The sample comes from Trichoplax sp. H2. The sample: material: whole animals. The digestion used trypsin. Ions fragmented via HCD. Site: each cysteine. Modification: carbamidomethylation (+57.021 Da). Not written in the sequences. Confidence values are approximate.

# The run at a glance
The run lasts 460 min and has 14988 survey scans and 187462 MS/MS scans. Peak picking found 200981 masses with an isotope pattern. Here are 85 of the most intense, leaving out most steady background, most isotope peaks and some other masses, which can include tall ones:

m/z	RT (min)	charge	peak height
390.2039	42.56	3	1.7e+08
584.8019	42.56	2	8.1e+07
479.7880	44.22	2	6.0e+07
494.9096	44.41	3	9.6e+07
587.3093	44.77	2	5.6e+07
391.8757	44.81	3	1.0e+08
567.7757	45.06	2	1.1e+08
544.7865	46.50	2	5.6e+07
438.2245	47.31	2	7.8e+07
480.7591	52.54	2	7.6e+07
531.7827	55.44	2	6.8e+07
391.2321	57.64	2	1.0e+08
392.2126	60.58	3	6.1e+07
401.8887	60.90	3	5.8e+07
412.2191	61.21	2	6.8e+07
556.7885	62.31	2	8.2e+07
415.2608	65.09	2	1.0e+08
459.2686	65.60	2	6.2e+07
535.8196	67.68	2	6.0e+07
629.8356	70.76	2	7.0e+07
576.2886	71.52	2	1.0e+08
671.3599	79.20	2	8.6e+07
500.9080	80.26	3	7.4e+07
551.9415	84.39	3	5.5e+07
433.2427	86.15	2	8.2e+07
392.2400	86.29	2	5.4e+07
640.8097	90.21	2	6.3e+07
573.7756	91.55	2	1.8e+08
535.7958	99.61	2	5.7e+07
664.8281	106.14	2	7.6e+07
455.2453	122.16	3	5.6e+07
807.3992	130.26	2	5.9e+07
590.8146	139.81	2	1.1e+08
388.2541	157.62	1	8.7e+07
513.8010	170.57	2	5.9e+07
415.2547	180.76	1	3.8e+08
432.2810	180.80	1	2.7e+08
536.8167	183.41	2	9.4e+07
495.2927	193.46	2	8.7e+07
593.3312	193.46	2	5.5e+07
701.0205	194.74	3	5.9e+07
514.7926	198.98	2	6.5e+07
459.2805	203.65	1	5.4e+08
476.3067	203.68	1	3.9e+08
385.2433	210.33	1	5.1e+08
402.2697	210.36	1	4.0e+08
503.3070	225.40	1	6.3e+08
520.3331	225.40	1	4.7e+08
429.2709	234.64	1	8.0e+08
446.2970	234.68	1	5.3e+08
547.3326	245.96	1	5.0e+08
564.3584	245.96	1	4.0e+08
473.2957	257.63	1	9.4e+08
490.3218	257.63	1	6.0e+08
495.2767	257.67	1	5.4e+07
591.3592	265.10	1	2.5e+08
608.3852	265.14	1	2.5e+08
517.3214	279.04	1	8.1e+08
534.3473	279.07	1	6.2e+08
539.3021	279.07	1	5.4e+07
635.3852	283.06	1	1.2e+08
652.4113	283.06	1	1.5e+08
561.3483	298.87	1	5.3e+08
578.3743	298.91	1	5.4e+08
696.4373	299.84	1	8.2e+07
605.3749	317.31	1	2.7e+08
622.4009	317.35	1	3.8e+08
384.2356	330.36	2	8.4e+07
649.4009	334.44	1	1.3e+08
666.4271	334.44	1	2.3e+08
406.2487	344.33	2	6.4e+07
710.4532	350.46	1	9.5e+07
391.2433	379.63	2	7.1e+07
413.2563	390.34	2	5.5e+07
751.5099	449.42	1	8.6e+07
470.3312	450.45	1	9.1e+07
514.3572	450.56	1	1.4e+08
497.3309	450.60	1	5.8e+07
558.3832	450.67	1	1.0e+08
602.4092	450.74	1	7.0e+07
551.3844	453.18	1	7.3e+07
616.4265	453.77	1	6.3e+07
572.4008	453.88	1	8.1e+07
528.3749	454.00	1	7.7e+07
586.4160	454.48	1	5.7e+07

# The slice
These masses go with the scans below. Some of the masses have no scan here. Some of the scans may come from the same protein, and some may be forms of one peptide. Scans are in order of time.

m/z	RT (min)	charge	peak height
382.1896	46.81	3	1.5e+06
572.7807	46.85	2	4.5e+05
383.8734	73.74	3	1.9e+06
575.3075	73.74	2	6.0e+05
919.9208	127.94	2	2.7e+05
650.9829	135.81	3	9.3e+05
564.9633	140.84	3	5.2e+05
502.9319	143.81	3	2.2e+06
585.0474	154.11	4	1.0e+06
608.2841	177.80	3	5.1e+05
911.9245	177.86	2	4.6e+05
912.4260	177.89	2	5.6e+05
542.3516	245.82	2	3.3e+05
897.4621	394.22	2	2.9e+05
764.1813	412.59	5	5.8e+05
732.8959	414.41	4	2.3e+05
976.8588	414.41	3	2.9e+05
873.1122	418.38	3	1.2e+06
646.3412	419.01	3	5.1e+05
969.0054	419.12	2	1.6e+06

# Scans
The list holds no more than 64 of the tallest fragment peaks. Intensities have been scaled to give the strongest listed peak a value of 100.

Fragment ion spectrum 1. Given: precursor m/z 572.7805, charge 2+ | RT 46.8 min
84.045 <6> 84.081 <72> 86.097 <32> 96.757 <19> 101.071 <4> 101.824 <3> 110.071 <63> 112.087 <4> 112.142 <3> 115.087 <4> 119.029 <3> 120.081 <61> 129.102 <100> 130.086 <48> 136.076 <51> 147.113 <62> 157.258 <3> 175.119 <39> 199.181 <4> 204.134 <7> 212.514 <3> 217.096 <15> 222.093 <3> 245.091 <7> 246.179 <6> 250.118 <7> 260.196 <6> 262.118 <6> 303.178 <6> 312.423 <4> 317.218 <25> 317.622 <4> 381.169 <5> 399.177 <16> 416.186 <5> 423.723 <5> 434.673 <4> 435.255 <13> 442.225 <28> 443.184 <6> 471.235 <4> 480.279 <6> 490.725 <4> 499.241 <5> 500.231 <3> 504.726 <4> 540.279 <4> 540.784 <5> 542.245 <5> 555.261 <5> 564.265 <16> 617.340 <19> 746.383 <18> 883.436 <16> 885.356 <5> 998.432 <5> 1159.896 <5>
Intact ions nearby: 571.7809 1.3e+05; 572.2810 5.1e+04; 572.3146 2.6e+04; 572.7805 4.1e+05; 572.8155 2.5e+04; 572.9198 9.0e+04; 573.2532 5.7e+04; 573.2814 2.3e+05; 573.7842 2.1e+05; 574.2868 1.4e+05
Match: FNHEHYGLK
Match probability: 99%
Protein: Flavin-containing monooxygenase (TRIADDRAFT_29160, B3S5B6, Trichoplax adhaerens)
Assigned peaks: Imm-E-H2O (84.045), Imm-K-NH3 (84.081), Imm-L/I (86.097), Imm-H (110.071), Imm-F (120.081), y1-H2O+ (129.102), y1-NH3+ (130.086), Imm-Y (136.076), y1+ (147.113), b2-NH3+ (245.091), y2+ (260.196), b2+ (262.118), y3+ (317.218), b3-H2O+ (381.169), b3+ (399.177), b7-NH3++ (434.673), y7++ (442.225), b7++ (443.184), int(HYGL) (471.235), y4+ (480.279), b8-H2O++ (490.725), y8++ (499.241), parent-NH3++ (564.265), y5+ (617.340), y6+ (746.383), y7+ (883.436), b7+ (885.356), b8+ (998.432)

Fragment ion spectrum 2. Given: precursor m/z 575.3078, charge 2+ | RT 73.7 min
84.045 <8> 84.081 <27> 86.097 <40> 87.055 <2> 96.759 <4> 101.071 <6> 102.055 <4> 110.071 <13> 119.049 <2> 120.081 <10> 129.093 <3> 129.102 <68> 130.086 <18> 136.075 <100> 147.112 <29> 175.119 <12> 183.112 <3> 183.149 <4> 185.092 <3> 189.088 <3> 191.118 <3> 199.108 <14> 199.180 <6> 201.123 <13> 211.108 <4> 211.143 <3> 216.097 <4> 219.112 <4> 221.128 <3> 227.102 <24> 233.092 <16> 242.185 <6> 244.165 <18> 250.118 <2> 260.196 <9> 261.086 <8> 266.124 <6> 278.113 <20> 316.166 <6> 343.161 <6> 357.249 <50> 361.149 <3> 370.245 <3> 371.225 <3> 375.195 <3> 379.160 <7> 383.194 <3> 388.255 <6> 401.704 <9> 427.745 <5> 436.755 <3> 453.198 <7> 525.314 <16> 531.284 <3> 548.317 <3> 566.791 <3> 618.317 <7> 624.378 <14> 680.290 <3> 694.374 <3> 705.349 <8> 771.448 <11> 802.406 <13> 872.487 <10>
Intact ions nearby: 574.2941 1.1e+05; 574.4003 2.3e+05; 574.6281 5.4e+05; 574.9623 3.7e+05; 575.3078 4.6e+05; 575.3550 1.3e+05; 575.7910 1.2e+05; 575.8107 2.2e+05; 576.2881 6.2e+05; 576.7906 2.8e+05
Match: YNTFVHQIK
Match probability: 99%
Protein: Flavin-containing monooxygenase (TRIADDRAFT_29160, B3S5B6, Trichoplax adhaerens)
Assigned peaks: Imm-Q-NH3 (84.045), Imm-K-NH3 (84.081), Imm-L/I (86.097), Imm-N (87.055), Imm-Q (101.071), Imm-H (110.071), Imm-F (120.081), y1-H2O+ (129.102), y1-NH3+ (130.086), Imm-Y (136.075), y1+ (147.112), int(NT) (216.097), a2+ (250.118), y2+ (260.196), b2-NH3+ (261.086), int(HQ) (266.124), b2+ (278.113), b3-H2O+ (361.149), y3-H2O+ (370.245), y3-NH3+ (371.225), b3+ (379.160), y3+ (388.255), y7-H2O++ (427.745), y7++ (436.755), y4+ (525.314), parent-NH3++ (566.791), y5+ (624.378), y6+ (771.448), y7+ (872.487)
Likely interfering peptide: LKPEPEPEPSSGVAER (3+, m/z 574.63): y1+ (175.119), b2+ (242.185), y3+ (375.195), y5+ (531.284), y6+ (618.317), b6+ (694.374), y7+ (705.349), y8+ (802.406)

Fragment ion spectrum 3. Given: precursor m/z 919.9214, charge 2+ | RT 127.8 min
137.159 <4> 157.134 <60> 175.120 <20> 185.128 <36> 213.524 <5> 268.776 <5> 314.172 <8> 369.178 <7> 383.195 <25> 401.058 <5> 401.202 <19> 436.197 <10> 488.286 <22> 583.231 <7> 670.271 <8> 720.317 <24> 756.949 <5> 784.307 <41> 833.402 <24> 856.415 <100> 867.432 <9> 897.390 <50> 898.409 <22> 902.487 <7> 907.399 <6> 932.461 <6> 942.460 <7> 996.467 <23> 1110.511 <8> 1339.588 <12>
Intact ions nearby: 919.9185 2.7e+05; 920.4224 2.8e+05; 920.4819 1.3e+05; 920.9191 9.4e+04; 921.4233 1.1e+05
Match: AIESVDNNVINSM(+15.99)CTR
Match probability: 99%
Protein: Flavin-containing monooxygenase (TRIADDRAFT_29160, B3S5B6, Trichoplax adhaerens)
Assigned peaks: a2+ (157.134), y1+ (175.120), b2+ (185.128), b3+ (314.172), b4-H2O+ (383.195), b4+ (401.202), y3+ (436.197), y4+ (583.231), y5+ (670.271), y6-CH4SO+ (720.317), y6+ (784.307), y7-CH4SO+ (833.402), y7+ (897.390), y8-CH4SO+ (932.461), b9+ (942.460), y8+ (996.467), y9+ (1110.511), y11+ (1339.588)

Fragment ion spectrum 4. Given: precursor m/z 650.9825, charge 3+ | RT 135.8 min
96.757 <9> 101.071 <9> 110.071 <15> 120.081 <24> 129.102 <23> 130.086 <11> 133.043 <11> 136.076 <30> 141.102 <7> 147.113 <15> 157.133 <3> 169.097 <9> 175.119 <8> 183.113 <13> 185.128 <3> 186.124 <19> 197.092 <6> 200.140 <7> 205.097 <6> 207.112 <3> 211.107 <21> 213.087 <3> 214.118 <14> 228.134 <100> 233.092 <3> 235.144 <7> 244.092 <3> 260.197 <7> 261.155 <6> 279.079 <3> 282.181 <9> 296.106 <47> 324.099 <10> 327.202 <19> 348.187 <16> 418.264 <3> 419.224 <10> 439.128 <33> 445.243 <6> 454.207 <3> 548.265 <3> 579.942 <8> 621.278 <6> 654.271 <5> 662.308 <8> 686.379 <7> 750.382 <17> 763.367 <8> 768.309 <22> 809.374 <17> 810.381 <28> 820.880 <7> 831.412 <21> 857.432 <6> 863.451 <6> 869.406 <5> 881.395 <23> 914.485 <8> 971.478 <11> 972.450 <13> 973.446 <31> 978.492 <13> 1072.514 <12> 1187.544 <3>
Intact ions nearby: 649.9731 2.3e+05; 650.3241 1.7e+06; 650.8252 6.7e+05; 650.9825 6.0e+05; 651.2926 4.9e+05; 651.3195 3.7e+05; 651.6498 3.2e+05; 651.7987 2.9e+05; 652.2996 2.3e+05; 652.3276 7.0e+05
Match: KAIESVDNNVINSMCTR
Match probability: 90%
Protein: Flavin-containing monooxygenase (TRIADDRAFT_29160, B3S5B6, Trichoplax adhaerens)
Assigned peaks: Imm-C(cam) (133.043), y1+ (175.119), b2-NH3+ (183.113), b2+ (200.140), y5+ (654.271), y6+ (768.309), b8+ (857.432), y7+ (881.395), b9+ (971.478)
Likely interfering peptide: INVYFNEASGGK (2+, m/z 649.82): y1+ (147.113), b2+ (228.134), y3+ (261.155), b3+ (327.202), y4+ (348.187), y5+ (419.224), y6+ (548.265), y7+ (662.308), y8+ (809.374)

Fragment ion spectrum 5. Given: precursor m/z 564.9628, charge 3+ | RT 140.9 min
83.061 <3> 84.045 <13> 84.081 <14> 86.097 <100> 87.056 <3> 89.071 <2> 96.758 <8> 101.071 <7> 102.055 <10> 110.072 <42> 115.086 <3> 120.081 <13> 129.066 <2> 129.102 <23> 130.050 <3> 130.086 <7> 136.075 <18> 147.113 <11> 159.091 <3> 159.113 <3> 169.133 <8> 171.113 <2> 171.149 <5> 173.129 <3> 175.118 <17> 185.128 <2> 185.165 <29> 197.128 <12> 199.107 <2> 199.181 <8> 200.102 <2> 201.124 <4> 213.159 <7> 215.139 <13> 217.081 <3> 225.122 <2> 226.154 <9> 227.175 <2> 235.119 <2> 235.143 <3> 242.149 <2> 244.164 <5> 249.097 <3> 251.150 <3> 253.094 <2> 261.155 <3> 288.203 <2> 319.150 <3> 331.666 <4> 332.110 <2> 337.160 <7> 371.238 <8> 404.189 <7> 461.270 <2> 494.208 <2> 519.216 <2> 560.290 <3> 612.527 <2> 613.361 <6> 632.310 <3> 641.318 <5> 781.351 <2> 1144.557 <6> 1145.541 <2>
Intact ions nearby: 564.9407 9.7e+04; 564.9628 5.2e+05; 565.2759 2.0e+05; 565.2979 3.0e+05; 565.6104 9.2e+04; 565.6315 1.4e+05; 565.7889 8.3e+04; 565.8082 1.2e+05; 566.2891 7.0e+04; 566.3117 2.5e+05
Match: VLAQHPTMSDELPVR
Match probability: 90%
Protein: Flavin-containing monooxygenase (TRIADDRAFT_29160, B3S5B6, Trichoplax adhaerens)
Assigned peaks: Imm-E-H2O (84.045), Imm-L/I (86.097), Imm-Q (101.071), Imm-E (102.055), Imm-H (110.072), int(PV-CO) (169.133), int(PT-CO) (171.113), y1+ (175.118), int(LA) (185.128), a2+ (185.165), int(PV) (197.128), int(PT) (199.107), int(AQ) (200.102), b2+ (213.159), int(HP) (235.119), int(SDE) (332.110), int(AQH) (337.160), y3+ (371.238), y5+ (613.361), y11-H2O++ (632.310), y11++ (641.318), y10+ (1144.557)

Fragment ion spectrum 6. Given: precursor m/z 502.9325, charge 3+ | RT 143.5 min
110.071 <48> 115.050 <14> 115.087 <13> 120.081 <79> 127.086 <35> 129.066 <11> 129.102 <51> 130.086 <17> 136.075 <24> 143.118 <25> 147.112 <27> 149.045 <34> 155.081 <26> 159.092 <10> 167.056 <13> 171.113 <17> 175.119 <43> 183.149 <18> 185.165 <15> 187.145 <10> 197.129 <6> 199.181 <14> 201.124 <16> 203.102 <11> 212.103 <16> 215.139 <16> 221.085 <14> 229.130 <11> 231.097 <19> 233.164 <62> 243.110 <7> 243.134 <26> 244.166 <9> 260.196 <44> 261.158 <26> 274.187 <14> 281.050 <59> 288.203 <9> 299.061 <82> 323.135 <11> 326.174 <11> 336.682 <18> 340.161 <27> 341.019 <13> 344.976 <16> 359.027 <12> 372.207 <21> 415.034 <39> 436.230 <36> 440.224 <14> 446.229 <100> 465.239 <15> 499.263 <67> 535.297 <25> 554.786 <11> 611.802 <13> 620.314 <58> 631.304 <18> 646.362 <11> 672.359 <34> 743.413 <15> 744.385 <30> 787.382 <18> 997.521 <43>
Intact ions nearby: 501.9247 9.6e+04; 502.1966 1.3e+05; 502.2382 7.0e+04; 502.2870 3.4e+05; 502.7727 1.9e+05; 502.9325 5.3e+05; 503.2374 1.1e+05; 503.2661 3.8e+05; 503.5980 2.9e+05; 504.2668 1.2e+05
Match: LGPGGQPIDHVFNR
Match probability: 99%
Protein: Flavin-containing monooxygenase (TRIADDRAFT_29160, B3S5B6, Trichoplax adhaerens)
Assigned peaks: Imm-H (110.071), Imm-F (120.081), a2+ (143.118), b2+ (171.113), y1+ (175.119), int(GPG) (212.103), int(GGQ) (243.110), y5++ (336.682), int(PGGQ) (340.161), y3+ (436.230), y12+++ (446.229), y13+++ (465.239), y8++ (499.263), y4+ (535.297), y9-NH3++ (554.786), y11-NH3++ (611.802), y11++ (620.314), y5+ (672.359), y6+ (787.382), y8+ (997.521)

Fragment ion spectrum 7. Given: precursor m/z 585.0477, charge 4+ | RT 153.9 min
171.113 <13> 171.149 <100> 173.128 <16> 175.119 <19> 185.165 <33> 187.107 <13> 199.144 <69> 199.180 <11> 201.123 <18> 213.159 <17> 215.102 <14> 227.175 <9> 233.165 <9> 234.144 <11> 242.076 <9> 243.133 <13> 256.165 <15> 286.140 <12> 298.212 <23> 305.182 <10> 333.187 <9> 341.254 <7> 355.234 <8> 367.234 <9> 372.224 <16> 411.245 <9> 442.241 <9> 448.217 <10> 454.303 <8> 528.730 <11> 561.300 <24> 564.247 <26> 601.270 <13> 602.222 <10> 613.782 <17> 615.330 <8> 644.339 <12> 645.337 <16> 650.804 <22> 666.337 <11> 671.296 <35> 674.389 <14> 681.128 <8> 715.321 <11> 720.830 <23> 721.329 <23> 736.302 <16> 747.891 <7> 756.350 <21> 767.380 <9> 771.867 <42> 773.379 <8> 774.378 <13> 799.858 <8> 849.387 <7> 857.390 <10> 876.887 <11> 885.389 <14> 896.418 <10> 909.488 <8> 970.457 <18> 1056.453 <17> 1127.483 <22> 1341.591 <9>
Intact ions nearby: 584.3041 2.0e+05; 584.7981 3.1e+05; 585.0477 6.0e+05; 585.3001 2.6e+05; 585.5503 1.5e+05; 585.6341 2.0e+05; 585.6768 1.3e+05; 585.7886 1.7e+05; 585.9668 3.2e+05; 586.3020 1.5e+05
Match: VVVVGIGNSAVDVACETSHHASK isolated at M+1
Match probability: 99%
Protein: Flavin-containing monooxygenase (TRIADDRAFT_29160, B3S5B6, Trichoplax adhaerens)
Assigned peaks: int(GI) (171.113), a2+ (171.149), int(VD-CO) (187.107), b2+ (199.144), int(VD) (215.102), y2+ (234.144), int(VVG) (256.165), int(AVD) (286.140), b3+ (298.212), y3+ (305.182), int(VVVG) (355.234), y4+ (442.241), b5+ (454.303), y9++ (528.730), y10++ (564.247), y11++ (613.782), y6+ (666.337), y12++ (671.296), y13++ (720.830), y13++ M+1 (721.329), y14++ (756.350), y7+ (767.380), y15++ (799.858), y17-NH3++ (876.887), y17++ (885.389), y8+ (896.418), y19++ (970.457), y9+ (1056.453), y10+ (1127.483), y12+ (1341.591)

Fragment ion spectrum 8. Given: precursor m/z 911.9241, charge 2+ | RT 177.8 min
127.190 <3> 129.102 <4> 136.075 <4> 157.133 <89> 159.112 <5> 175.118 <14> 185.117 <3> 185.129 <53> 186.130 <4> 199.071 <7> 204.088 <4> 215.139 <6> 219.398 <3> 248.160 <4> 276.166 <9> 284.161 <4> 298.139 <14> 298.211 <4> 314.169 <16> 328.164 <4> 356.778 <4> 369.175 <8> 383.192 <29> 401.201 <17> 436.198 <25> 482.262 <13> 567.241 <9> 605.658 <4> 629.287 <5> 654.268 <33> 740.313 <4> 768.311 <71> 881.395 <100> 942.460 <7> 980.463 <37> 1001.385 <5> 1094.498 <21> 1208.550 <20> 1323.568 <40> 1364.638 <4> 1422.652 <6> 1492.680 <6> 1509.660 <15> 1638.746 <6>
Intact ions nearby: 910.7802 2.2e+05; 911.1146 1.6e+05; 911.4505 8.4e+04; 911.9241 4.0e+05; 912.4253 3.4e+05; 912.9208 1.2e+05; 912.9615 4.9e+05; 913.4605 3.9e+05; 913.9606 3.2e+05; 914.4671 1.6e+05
Against scan 3, the neutral mass is about 15.99 Da lighter. The peaks in common include that scan's b2+, b3+, b4+, b9+, y1+ and y3+. Shifted by that mass: scan 3's y4+ to 567.241, y5+ to 654.268, y6+ to 768.311, y7+ to 881.395, y8+ to 980.463.
Match: AIESVDNNVINSMCTR
Match probability: 99%
Protein: Flavin-containing monooxygenase (TRIADDRAFT_29160, B3S5B6, Trichoplax adhaerens)
Assigned peaks: a2+ (157.133), y1+ (175.118), b2+ (185.129), b2+ M+1 (186.130), y2+ (276.166), b3+ (314.169), b4-H2O+ (383.192), b4+ (401.201), y3+ (436.198), b5-H2O+ (482.262), y4+ (567.241), y5+ (654.268), y6+ (768.311), y7+ (881.395), b9+ (942.460), y8+ (980.463), y9+ (1094.498), y10+ (1208.550), y11+ (1323.568), y12+ (1422.652), y13+ (1509.660), y14+ (1638.746)

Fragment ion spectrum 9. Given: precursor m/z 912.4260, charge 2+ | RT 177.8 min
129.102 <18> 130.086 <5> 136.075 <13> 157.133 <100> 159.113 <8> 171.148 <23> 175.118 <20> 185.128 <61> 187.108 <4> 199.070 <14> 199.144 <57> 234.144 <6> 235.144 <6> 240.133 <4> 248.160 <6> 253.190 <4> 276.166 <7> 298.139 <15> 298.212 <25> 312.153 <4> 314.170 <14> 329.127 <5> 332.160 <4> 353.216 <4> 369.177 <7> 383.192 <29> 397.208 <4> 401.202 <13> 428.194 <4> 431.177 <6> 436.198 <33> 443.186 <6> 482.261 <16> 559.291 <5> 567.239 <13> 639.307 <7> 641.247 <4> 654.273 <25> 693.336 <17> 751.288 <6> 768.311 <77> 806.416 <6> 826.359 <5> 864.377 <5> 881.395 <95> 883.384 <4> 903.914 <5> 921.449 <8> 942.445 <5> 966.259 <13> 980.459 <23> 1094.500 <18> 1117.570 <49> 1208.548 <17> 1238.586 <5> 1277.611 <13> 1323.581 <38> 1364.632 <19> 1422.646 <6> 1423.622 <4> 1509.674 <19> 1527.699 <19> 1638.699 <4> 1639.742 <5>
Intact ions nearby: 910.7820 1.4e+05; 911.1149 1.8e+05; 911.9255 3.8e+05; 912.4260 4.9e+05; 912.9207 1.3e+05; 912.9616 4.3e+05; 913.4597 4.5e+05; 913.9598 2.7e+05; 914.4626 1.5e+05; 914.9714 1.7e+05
Match: AIESVDNNVINSMCTR isolated at M+1
Match probability: 99%
Protein: Flavin-containing monooxygenase (TRIADDRAFT_29160, B3S5B6, Trichoplax adhaerens)
Assigned peaks: a2+ (157.133), int(SV-CO) (159.113), y1+ (175.118), b2+ (185.128), int(SV) (187.108), y2+ (276.166), b3+ (314.170), b4-H2O+ (383.192), b4+ (401.202), int(ESVD) (431.177), y3+ (436.198), int(VDNN) (443.186), b5-H2O+ (482.261), y4+ (567.239), y5+ (654.273), y6-NH3+ (751.288), y6+ (768.311), b8-NH3+ (826.359), y7-NH3+ (864.377), y7+ (881.395), b9+ (942.445), y8+ (980.459), y9+ (1094.500), y10+ (1208.548), b12-H2O+ (1238.586), y11+ (1323.581), y12+ (1422.646), y13+ (1509.674), y14+ (1638.699)

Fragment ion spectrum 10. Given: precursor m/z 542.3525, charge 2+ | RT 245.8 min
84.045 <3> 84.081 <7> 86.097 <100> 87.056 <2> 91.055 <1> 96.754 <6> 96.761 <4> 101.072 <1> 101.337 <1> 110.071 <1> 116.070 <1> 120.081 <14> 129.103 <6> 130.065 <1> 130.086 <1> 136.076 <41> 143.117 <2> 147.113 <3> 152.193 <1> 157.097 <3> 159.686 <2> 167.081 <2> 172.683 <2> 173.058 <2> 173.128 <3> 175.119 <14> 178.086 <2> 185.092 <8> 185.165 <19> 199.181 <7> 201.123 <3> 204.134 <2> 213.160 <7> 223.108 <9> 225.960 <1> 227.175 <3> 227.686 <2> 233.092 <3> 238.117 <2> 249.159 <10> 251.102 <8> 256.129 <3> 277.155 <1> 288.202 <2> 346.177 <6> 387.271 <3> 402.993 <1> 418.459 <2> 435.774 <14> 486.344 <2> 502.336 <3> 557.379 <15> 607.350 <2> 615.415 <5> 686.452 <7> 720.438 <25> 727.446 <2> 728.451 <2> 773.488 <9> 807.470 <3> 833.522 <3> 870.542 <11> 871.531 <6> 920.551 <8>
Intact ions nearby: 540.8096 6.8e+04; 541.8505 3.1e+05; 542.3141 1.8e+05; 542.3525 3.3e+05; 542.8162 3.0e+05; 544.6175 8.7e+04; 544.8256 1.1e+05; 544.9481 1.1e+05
Match: unassigned

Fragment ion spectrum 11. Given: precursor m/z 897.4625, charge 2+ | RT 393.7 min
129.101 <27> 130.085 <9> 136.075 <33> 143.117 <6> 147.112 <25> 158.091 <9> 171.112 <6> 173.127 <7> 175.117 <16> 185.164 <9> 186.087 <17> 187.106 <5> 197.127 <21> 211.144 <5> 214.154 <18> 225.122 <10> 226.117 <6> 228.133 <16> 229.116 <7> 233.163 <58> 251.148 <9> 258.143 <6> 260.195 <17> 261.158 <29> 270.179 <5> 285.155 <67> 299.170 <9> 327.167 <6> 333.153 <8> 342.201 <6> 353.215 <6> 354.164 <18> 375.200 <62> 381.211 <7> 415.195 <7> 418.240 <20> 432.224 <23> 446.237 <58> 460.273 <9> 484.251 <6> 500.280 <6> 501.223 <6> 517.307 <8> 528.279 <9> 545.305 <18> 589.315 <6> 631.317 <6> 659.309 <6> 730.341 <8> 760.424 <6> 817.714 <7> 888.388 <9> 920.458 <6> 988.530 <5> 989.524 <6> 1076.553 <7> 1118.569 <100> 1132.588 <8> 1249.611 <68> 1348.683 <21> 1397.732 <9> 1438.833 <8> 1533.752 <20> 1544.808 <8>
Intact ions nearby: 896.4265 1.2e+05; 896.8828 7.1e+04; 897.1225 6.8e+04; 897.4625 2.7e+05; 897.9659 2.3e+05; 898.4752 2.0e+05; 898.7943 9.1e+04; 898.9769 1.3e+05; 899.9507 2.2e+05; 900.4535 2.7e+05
Match: FINAVMPTSMLEAELK
Match probability: 99%
Protein: Flavin-containing monooxygenase (TRIADDRAFT_29160, B3S5B6, Trichoplax adhaerens)
Assigned peaks: y1-H2O+ (129.101), y1-NH3+ (130.085), int(AV-CO) (143.117), y1+ (147.112), int(NA-CO) (158.091), int(AV) (171.112), int(NA) (186.087), int(IN) (228.133), a2+ (233.163), y2+ (260.195), b2+ (261.158), int(NAV) (285.155), int(INA) (299.170), b3+ (375.200), a4+ (418.240), b4+ (446.237), y4+ (460.273), a5+ (517.307), b5-NH3+ (528.279), b5+ (545.305), y5+ (589.315), y10+ (1118.569), y11+ (1249.611), y12+ (1348.683), y14+ (1533.752)

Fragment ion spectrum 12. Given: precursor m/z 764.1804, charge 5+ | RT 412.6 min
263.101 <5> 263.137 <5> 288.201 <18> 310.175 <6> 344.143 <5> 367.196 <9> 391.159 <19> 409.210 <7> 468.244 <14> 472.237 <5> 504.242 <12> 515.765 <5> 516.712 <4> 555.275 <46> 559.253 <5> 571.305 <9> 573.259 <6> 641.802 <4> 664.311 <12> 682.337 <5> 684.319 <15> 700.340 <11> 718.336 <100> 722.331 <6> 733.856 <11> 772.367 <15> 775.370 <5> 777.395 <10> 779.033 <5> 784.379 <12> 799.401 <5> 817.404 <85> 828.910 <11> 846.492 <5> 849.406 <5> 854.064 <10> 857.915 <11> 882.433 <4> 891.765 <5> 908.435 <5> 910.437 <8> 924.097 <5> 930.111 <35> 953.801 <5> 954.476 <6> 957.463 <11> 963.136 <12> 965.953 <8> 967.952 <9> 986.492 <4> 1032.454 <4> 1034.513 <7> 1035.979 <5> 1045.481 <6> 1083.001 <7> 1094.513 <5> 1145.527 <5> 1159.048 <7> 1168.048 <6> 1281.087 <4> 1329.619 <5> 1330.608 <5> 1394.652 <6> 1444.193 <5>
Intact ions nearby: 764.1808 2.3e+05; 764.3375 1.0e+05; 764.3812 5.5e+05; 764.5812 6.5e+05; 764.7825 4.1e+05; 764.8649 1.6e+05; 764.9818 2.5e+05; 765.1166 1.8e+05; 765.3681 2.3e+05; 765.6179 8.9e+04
Match: VKDNVESLTEHDVTFTDGTVEKDIDVIVYSTGYK
Match probability: 99%
Protein: Flavin-containing monooxygenase (TRIADDRAFT_29160, B3S5B6, Trichoplax adhaerens)
Assigned peaks: int(VY) (263.137), y2+ (310.175), int(DID) (344.143), y3+ (367.196), y7++ (409.210), y4+ (468.244), int(VEKD) (472.237), y5+ (555.275), b12++ (684.319), y6+ (718.336), b13++ (733.856), b14-H2O++ (775.370), b14++ (784.379), y7-H2O+ (799.401), y7+ (817.404), b15-NH3++ (849.406), b23+++ (854.064), b15++ (857.915), b24+++ (891.765), b16++ (908.435), b25+++ (930.111), b26+++ (963.136), b17++ (965.953), b19-H2O++ (1035.979), b20++ (1094.513), b21++ (1159.048), b25++ (1394.652), b26++ (1444.193)

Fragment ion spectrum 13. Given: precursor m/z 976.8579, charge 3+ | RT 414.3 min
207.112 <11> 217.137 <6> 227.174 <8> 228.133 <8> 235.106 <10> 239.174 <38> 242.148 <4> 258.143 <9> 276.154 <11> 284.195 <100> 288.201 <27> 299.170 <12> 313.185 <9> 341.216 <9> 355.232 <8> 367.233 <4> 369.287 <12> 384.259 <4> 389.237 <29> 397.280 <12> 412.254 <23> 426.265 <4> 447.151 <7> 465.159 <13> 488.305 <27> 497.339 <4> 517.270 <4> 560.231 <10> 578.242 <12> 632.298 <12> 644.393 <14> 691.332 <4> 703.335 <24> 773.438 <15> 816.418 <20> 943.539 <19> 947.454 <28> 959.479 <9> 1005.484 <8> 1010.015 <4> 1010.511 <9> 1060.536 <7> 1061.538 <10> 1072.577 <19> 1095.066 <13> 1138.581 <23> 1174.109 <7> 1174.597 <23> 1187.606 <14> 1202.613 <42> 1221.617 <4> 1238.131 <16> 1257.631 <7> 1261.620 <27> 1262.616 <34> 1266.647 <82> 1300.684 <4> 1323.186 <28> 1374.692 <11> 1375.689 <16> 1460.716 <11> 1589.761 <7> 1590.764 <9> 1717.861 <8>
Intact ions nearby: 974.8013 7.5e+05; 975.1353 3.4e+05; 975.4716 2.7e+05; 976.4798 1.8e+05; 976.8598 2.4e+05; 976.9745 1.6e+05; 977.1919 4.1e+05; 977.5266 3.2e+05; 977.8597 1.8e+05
Match: VAIIGAGASGLTSLKECIDEGIEGVVLEK
Match probability: 99%
Protein: Flavin-containing monooxygenase (TRIADDRAFT_29160, B3S5B6, Trichoplax adhaerens)
Assigned peaks: int(II) (227.174), int(IGA) (242.148), y2-H2O+ (258.143), y2+ (276.154), b3+ (284.195), int(IGAG) (299.170), int(AIIG) (355.232), a4+ (369.287), y3+ (389.237), b4+ (397.280), y4+ (488.305), y6+ (644.393), y7+ (773.438), y9+ (943.539), y17++ (959.479), y18++ (1010.015), y18++ M+1 (1010.511), y10+ (1072.577), y20++ (1095.066), y21++ (1138.581), y22++ (1174.109), y11+ (1187.606), y23++ (1202.613), y24++ (1238.131), y25-H2O++ (1257.631), y25++ (1266.647), y12+ (1300.684), y26++ (1323.186), y13+ (1460.716), y14+ (1589.761), y14+ M+1 (1590.764), y15+ (1717.861)

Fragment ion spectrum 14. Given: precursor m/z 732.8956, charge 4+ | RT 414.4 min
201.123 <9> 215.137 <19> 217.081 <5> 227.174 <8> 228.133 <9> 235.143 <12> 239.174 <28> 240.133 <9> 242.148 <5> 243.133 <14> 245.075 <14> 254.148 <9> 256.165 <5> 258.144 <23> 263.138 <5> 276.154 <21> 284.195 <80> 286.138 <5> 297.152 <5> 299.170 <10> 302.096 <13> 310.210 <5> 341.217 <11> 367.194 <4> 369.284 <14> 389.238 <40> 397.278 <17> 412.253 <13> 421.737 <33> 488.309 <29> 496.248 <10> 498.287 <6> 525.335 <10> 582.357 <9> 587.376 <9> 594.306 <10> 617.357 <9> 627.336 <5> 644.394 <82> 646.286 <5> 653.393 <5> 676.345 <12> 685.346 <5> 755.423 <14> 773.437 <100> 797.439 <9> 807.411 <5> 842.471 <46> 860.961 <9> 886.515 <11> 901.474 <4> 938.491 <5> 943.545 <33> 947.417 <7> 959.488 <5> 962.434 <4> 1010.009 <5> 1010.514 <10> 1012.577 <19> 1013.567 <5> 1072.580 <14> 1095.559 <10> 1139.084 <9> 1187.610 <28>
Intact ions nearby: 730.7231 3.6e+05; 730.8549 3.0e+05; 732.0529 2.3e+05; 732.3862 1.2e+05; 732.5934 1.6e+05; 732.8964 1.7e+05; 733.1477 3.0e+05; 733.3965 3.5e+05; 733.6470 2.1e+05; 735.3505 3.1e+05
Same neutral mass as scan 13, at another charge and at about the same time. Recurring here: scan 13's y4+, y6+, y7+, y9+, y10+, y11+, y17++ and y18++.
Match: VAIIGAGASGLTSLKECIDEGIEGVVLEK
Match probability: 99%
Protein: Flavin-containing monooxygenase (TRIADDRAFT_29160, B3S5B6, Trichoplax adhaerens)
Assigned peaks: int(SL) (201.123), int(LT) (215.137), int(DE-CO) (217.081), int(II) (227.174), int(IGA) (242.148), int(IE) (243.133), int(DE) (245.075), int(GVV) (256.165), y2-H2O+ (258.144), y2+ (276.154), b3+ (284.195), int(EGV) (286.138), int(IGAG) (299.170), int(DEG) (302.096), a4+ (369.284), y3+ (389.238), b4+ (397.278), y4+ (488.309), b6+ (525.335), b7+ (582.357), y5+ (587.376), y11++ (594.306), y6+ (644.394), b8+ (653.393), y7-H2O+ (755.423), y7+ (773.437), b10+ (797.439), y8+ (886.515), y9+ (943.545), y17++ (959.488), y18++ (1010.009), y18++ M+1 (1010.514), y10+ (1072.580), y11+ (1187.610)

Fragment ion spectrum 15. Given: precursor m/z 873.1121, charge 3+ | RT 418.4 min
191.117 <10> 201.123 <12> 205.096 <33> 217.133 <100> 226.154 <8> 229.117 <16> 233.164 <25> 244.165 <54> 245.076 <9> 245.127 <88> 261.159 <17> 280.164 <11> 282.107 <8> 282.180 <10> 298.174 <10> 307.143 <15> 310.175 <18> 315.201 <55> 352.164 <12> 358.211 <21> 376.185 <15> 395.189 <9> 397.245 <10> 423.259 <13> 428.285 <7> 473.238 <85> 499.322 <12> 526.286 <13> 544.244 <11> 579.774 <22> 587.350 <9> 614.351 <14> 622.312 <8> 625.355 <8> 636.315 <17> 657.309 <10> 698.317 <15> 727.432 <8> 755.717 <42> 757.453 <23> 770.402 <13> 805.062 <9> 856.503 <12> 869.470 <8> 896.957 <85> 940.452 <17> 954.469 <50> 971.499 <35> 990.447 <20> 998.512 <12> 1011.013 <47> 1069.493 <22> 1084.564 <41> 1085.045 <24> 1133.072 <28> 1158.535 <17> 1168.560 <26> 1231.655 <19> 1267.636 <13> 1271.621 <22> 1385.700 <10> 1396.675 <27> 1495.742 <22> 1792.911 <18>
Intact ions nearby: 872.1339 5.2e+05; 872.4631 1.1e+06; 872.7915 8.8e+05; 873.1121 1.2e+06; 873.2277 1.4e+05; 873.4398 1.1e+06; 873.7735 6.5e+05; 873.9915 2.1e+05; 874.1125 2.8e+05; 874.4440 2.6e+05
Match: FGFPFLDPSIVEVVENKCDLYK isolated at M+1
Match probability: 99%
Protein: Flavin-containing monooxygenase (TRIADDRAFT_29160, B3S5B6, Trichoplax adhaerens)
Assigned peaks: b2+ (205.096), int(PSI-H2O) (280.164), int(PSI) (298.174), y2+ (310.175), b3+ (352.164), int(PFL) (358.211), int(FLD) (376.185), int(PSIV) (397.245), y3+ (423.259), int(PFLD) (473.238), int(PSIVE) (526.286), int(PSIVEV) (625.355), y5+ (698.317), y19+++ (755.717), y15++ (896.957), y7+ (940.452), y16++ (954.469), y17++ (1011.013), y8+ (1069.493), y19++ (1133.072), y9+ (1168.560), y10+ (1267.636), y11+ (1396.675), y12+ (1495.742), y15+ (1792.911)

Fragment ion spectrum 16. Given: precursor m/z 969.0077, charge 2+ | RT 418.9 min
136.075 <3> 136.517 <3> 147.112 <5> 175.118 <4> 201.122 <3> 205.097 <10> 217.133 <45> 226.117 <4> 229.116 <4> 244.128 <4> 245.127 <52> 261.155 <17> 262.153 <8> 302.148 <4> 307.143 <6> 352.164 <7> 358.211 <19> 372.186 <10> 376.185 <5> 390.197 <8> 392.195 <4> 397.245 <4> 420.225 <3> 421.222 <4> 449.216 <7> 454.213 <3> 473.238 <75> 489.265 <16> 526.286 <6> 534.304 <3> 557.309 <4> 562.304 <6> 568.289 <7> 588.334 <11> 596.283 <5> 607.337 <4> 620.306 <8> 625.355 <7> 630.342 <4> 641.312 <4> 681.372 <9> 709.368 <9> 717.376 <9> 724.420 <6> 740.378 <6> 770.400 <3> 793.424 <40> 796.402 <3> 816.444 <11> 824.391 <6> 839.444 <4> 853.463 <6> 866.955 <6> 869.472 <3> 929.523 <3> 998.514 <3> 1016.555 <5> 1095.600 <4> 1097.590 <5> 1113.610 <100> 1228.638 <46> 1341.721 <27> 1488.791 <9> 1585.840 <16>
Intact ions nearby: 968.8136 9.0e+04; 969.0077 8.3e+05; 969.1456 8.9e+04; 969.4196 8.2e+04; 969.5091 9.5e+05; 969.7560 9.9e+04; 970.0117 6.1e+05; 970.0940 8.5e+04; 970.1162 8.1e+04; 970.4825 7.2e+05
Match: FGFPFLDPSIVEVVENK
Match probability: 99%
Protein: Flavin-containing monooxygenase (TRIADDRAFT_29160, B3S5B6, Trichoplax adhaerens)
Assigned peaks: y1+ (147.112), int(SI) (201.122), b2+ (205.097), int(FP-CO) (217.133), int(LD) (229.116), y2-NH3+ (244.128), int(FP) (245.127), y2+ (261.155), int(GFP) (302.148), b3+ (352.164), int(PFL) (358.211), y3-H2O+ (372.186), int(FLD) (376.185), y3+ (390.197), int(FPF) (392.195), int(PSIV) (397.245), a4+ (421.222), b4+ (449.216), int(PFLD) (473.238), y4+ (489.265), int(PSIVE) (526.286), y10++ (557.309), a5+ (568.289), y5+ (588.334), b5+ (596.283), int(PSIVEV) (625.355), a6+ (681.372), b6+ (709.368), y6+ (717.376), y14++ (793.424), a7+ (796.402), y7+ (816.444), b7+ (824.391), y15++ (866.955), y8+ (929.523), y9+ (1016.555), y10-H2O+ (1095.600), y10+ (1113.610), y11+ (1228.638), y12+ (1341.721), y13+ (1488.791), y14+ (1585.840)

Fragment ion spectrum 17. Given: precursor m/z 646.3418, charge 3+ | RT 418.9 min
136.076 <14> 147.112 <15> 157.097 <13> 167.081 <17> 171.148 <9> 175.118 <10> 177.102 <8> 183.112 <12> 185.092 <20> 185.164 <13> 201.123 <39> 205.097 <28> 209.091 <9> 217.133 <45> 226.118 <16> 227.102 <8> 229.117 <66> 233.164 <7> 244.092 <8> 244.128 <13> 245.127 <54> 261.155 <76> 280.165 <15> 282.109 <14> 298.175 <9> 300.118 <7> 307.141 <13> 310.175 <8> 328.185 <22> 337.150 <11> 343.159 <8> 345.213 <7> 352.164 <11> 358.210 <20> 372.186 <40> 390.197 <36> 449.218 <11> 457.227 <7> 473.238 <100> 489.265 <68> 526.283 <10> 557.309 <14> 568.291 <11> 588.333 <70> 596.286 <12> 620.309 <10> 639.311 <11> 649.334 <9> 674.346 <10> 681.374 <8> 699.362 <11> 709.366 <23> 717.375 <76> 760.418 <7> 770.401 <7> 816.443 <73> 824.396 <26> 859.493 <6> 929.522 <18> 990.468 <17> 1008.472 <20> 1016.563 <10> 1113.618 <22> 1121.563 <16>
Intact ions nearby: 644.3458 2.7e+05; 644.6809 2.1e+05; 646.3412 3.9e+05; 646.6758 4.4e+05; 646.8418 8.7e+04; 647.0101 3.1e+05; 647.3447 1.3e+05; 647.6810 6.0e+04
The same neutral mass as scan 16, in a different charge state and at about the same time. Shared peaks include scan 16's y4+, y5+, y6+, y7+, y8+, y9+, y10+ and y10++.
Match: FGFPFLDPSIVEVVENK
Match probability: 99%
Protein: Flavin-containing monooxygenase (TRIADDRAFT_29160, B3S5B6, Trichoplax adhaerens)
Assigned peaks: y1+ (147.112), int(PS-CO) (157.097), int(PS-H2O) (167.081), a2+ (177.102), int(SI-H2O) (183.112), int(PS) (185.092), int(SI) (201.123), b2+ (205.097), int(FP-CO) (217.133), int(LD) (229.117), int(EN) (244.092), y2-NH3+ (244.128), int(FP) (245.127), y2+ (261.155), int(PSI-H2O) (280.165), int(DPS-H2O) (282.109), int(PSI) (298.175), int(DPS) (300.118), int(VEV-H2O) (310.175), int(VEV) (328.185), int(VEN) (343.159), b3+ (352.164), int(PFL) (358.210), y3-H2O+ (372.186), y3+ (390.197), b4+ (449.218), int(EVVE) (457.227), int(PFLD) (473.238), y4+ (489.265), int(PSIVE) (526.283), y10++ (557.309), a5+ (568.291), y5+ (588.333), b5+ (596.286), a6+ (681.374), y6-H2O+ (699.362), b6+ (709.366), y6+ (717.375), y7+ (816.443), b7+ (824.396), y8+ (929.522), b9-H2O+ (990.468), b9+ (1008.472), y9+ (1016.563), y10+ (1113.618), b10+ (1121.563)

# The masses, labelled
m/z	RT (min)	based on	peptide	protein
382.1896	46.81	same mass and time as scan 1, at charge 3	FNHEHYGLK	Flavin-containing monooxygenase (B3S5B6)
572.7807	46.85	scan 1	FNHEHYGLK	Flavin-containing monooxygenase (B3S5B6)
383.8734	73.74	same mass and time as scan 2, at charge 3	YNTFVHQIK	Flavin-containing monooxygenase (B3S5B6)
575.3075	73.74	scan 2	YNTFVHQIK	Flavin-containing monooxygenase (B3S5B6)
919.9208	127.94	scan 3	AIESVDNNVINSM(+15.99)CTR	Flavin-containing monooxygenase (B3S5B6)
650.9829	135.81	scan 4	KAIESVDNNVINSMCTR	Flavin-containing monooxygenase (B3S5B6)
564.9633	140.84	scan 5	VLAQHPTMSDELPVR	Flavin-containing monooxygenase (B3S5B6)
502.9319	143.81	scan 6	LGPGGQPIDHVFNR	Flavin-containing monooxygenase (B3S5B6)
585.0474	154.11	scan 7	VVVVGIGNSAVDVACETSHHASK isolated at M+1	Flavin-containing monooxygenase (B3S5B6)
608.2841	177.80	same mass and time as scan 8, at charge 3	AIESVDNNVINSMCTR	Flavin-containing monooxygenase (B3S5B6)
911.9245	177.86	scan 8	AIESVDNNVINSMCTR	Flavin-containing monooxygenase (B3S5B6)
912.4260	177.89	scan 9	AIESVDNNVINSMCTR isolated at M+1	Flavin-containing monooxygenase (B3S5B6)
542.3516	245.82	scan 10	not assigned	-
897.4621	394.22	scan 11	FINAVMPTSMLEAELK	Flavin-containing monooxygenase (B3S5B6)
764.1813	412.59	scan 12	VKDNVESLTEHDVTFTDGTVEKDIDVIVYSTGYK	Flavin-containing monooxygenase (B3S5B6)
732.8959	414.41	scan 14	VAIIGAGASGLTSLKECIDEGIEGVVLEK	Flavin-containing monooxygenase (B3S5B6)
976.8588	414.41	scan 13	VAIIGAGASGLTSLKECIDEGIEGVVLEK	Flavin-containing monooxygenase (B3S5B6)
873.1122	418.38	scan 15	FGFPFLDPSIVEVVENKCDLYK isolated at M+1	Flavin-containing monooxygenase (B3S5B6)
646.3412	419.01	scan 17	FGFPFLDPSIVEVVENK	Flavin-containing monooxygenase (B3S5B6)
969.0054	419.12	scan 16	FGFPFLDPSIVEVVENK	Flavin-containing monooxygenase (B3S5B6)

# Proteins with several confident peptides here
- Scans 1, 2, 3, 4, 5, 6, 7, 8, 9, 11, 12, 13, 14, 15, 16 and 17: 12 peptides of Flavin-containing monooxygenase (TRIADDRAFT_29160, B3S5B6, Trichoplax adhaerens). These scans cover residues 3-31, 103-111, 185-207, 222-251, 258-266, 271-285, 293-348 and 480-496 of its 540 residues.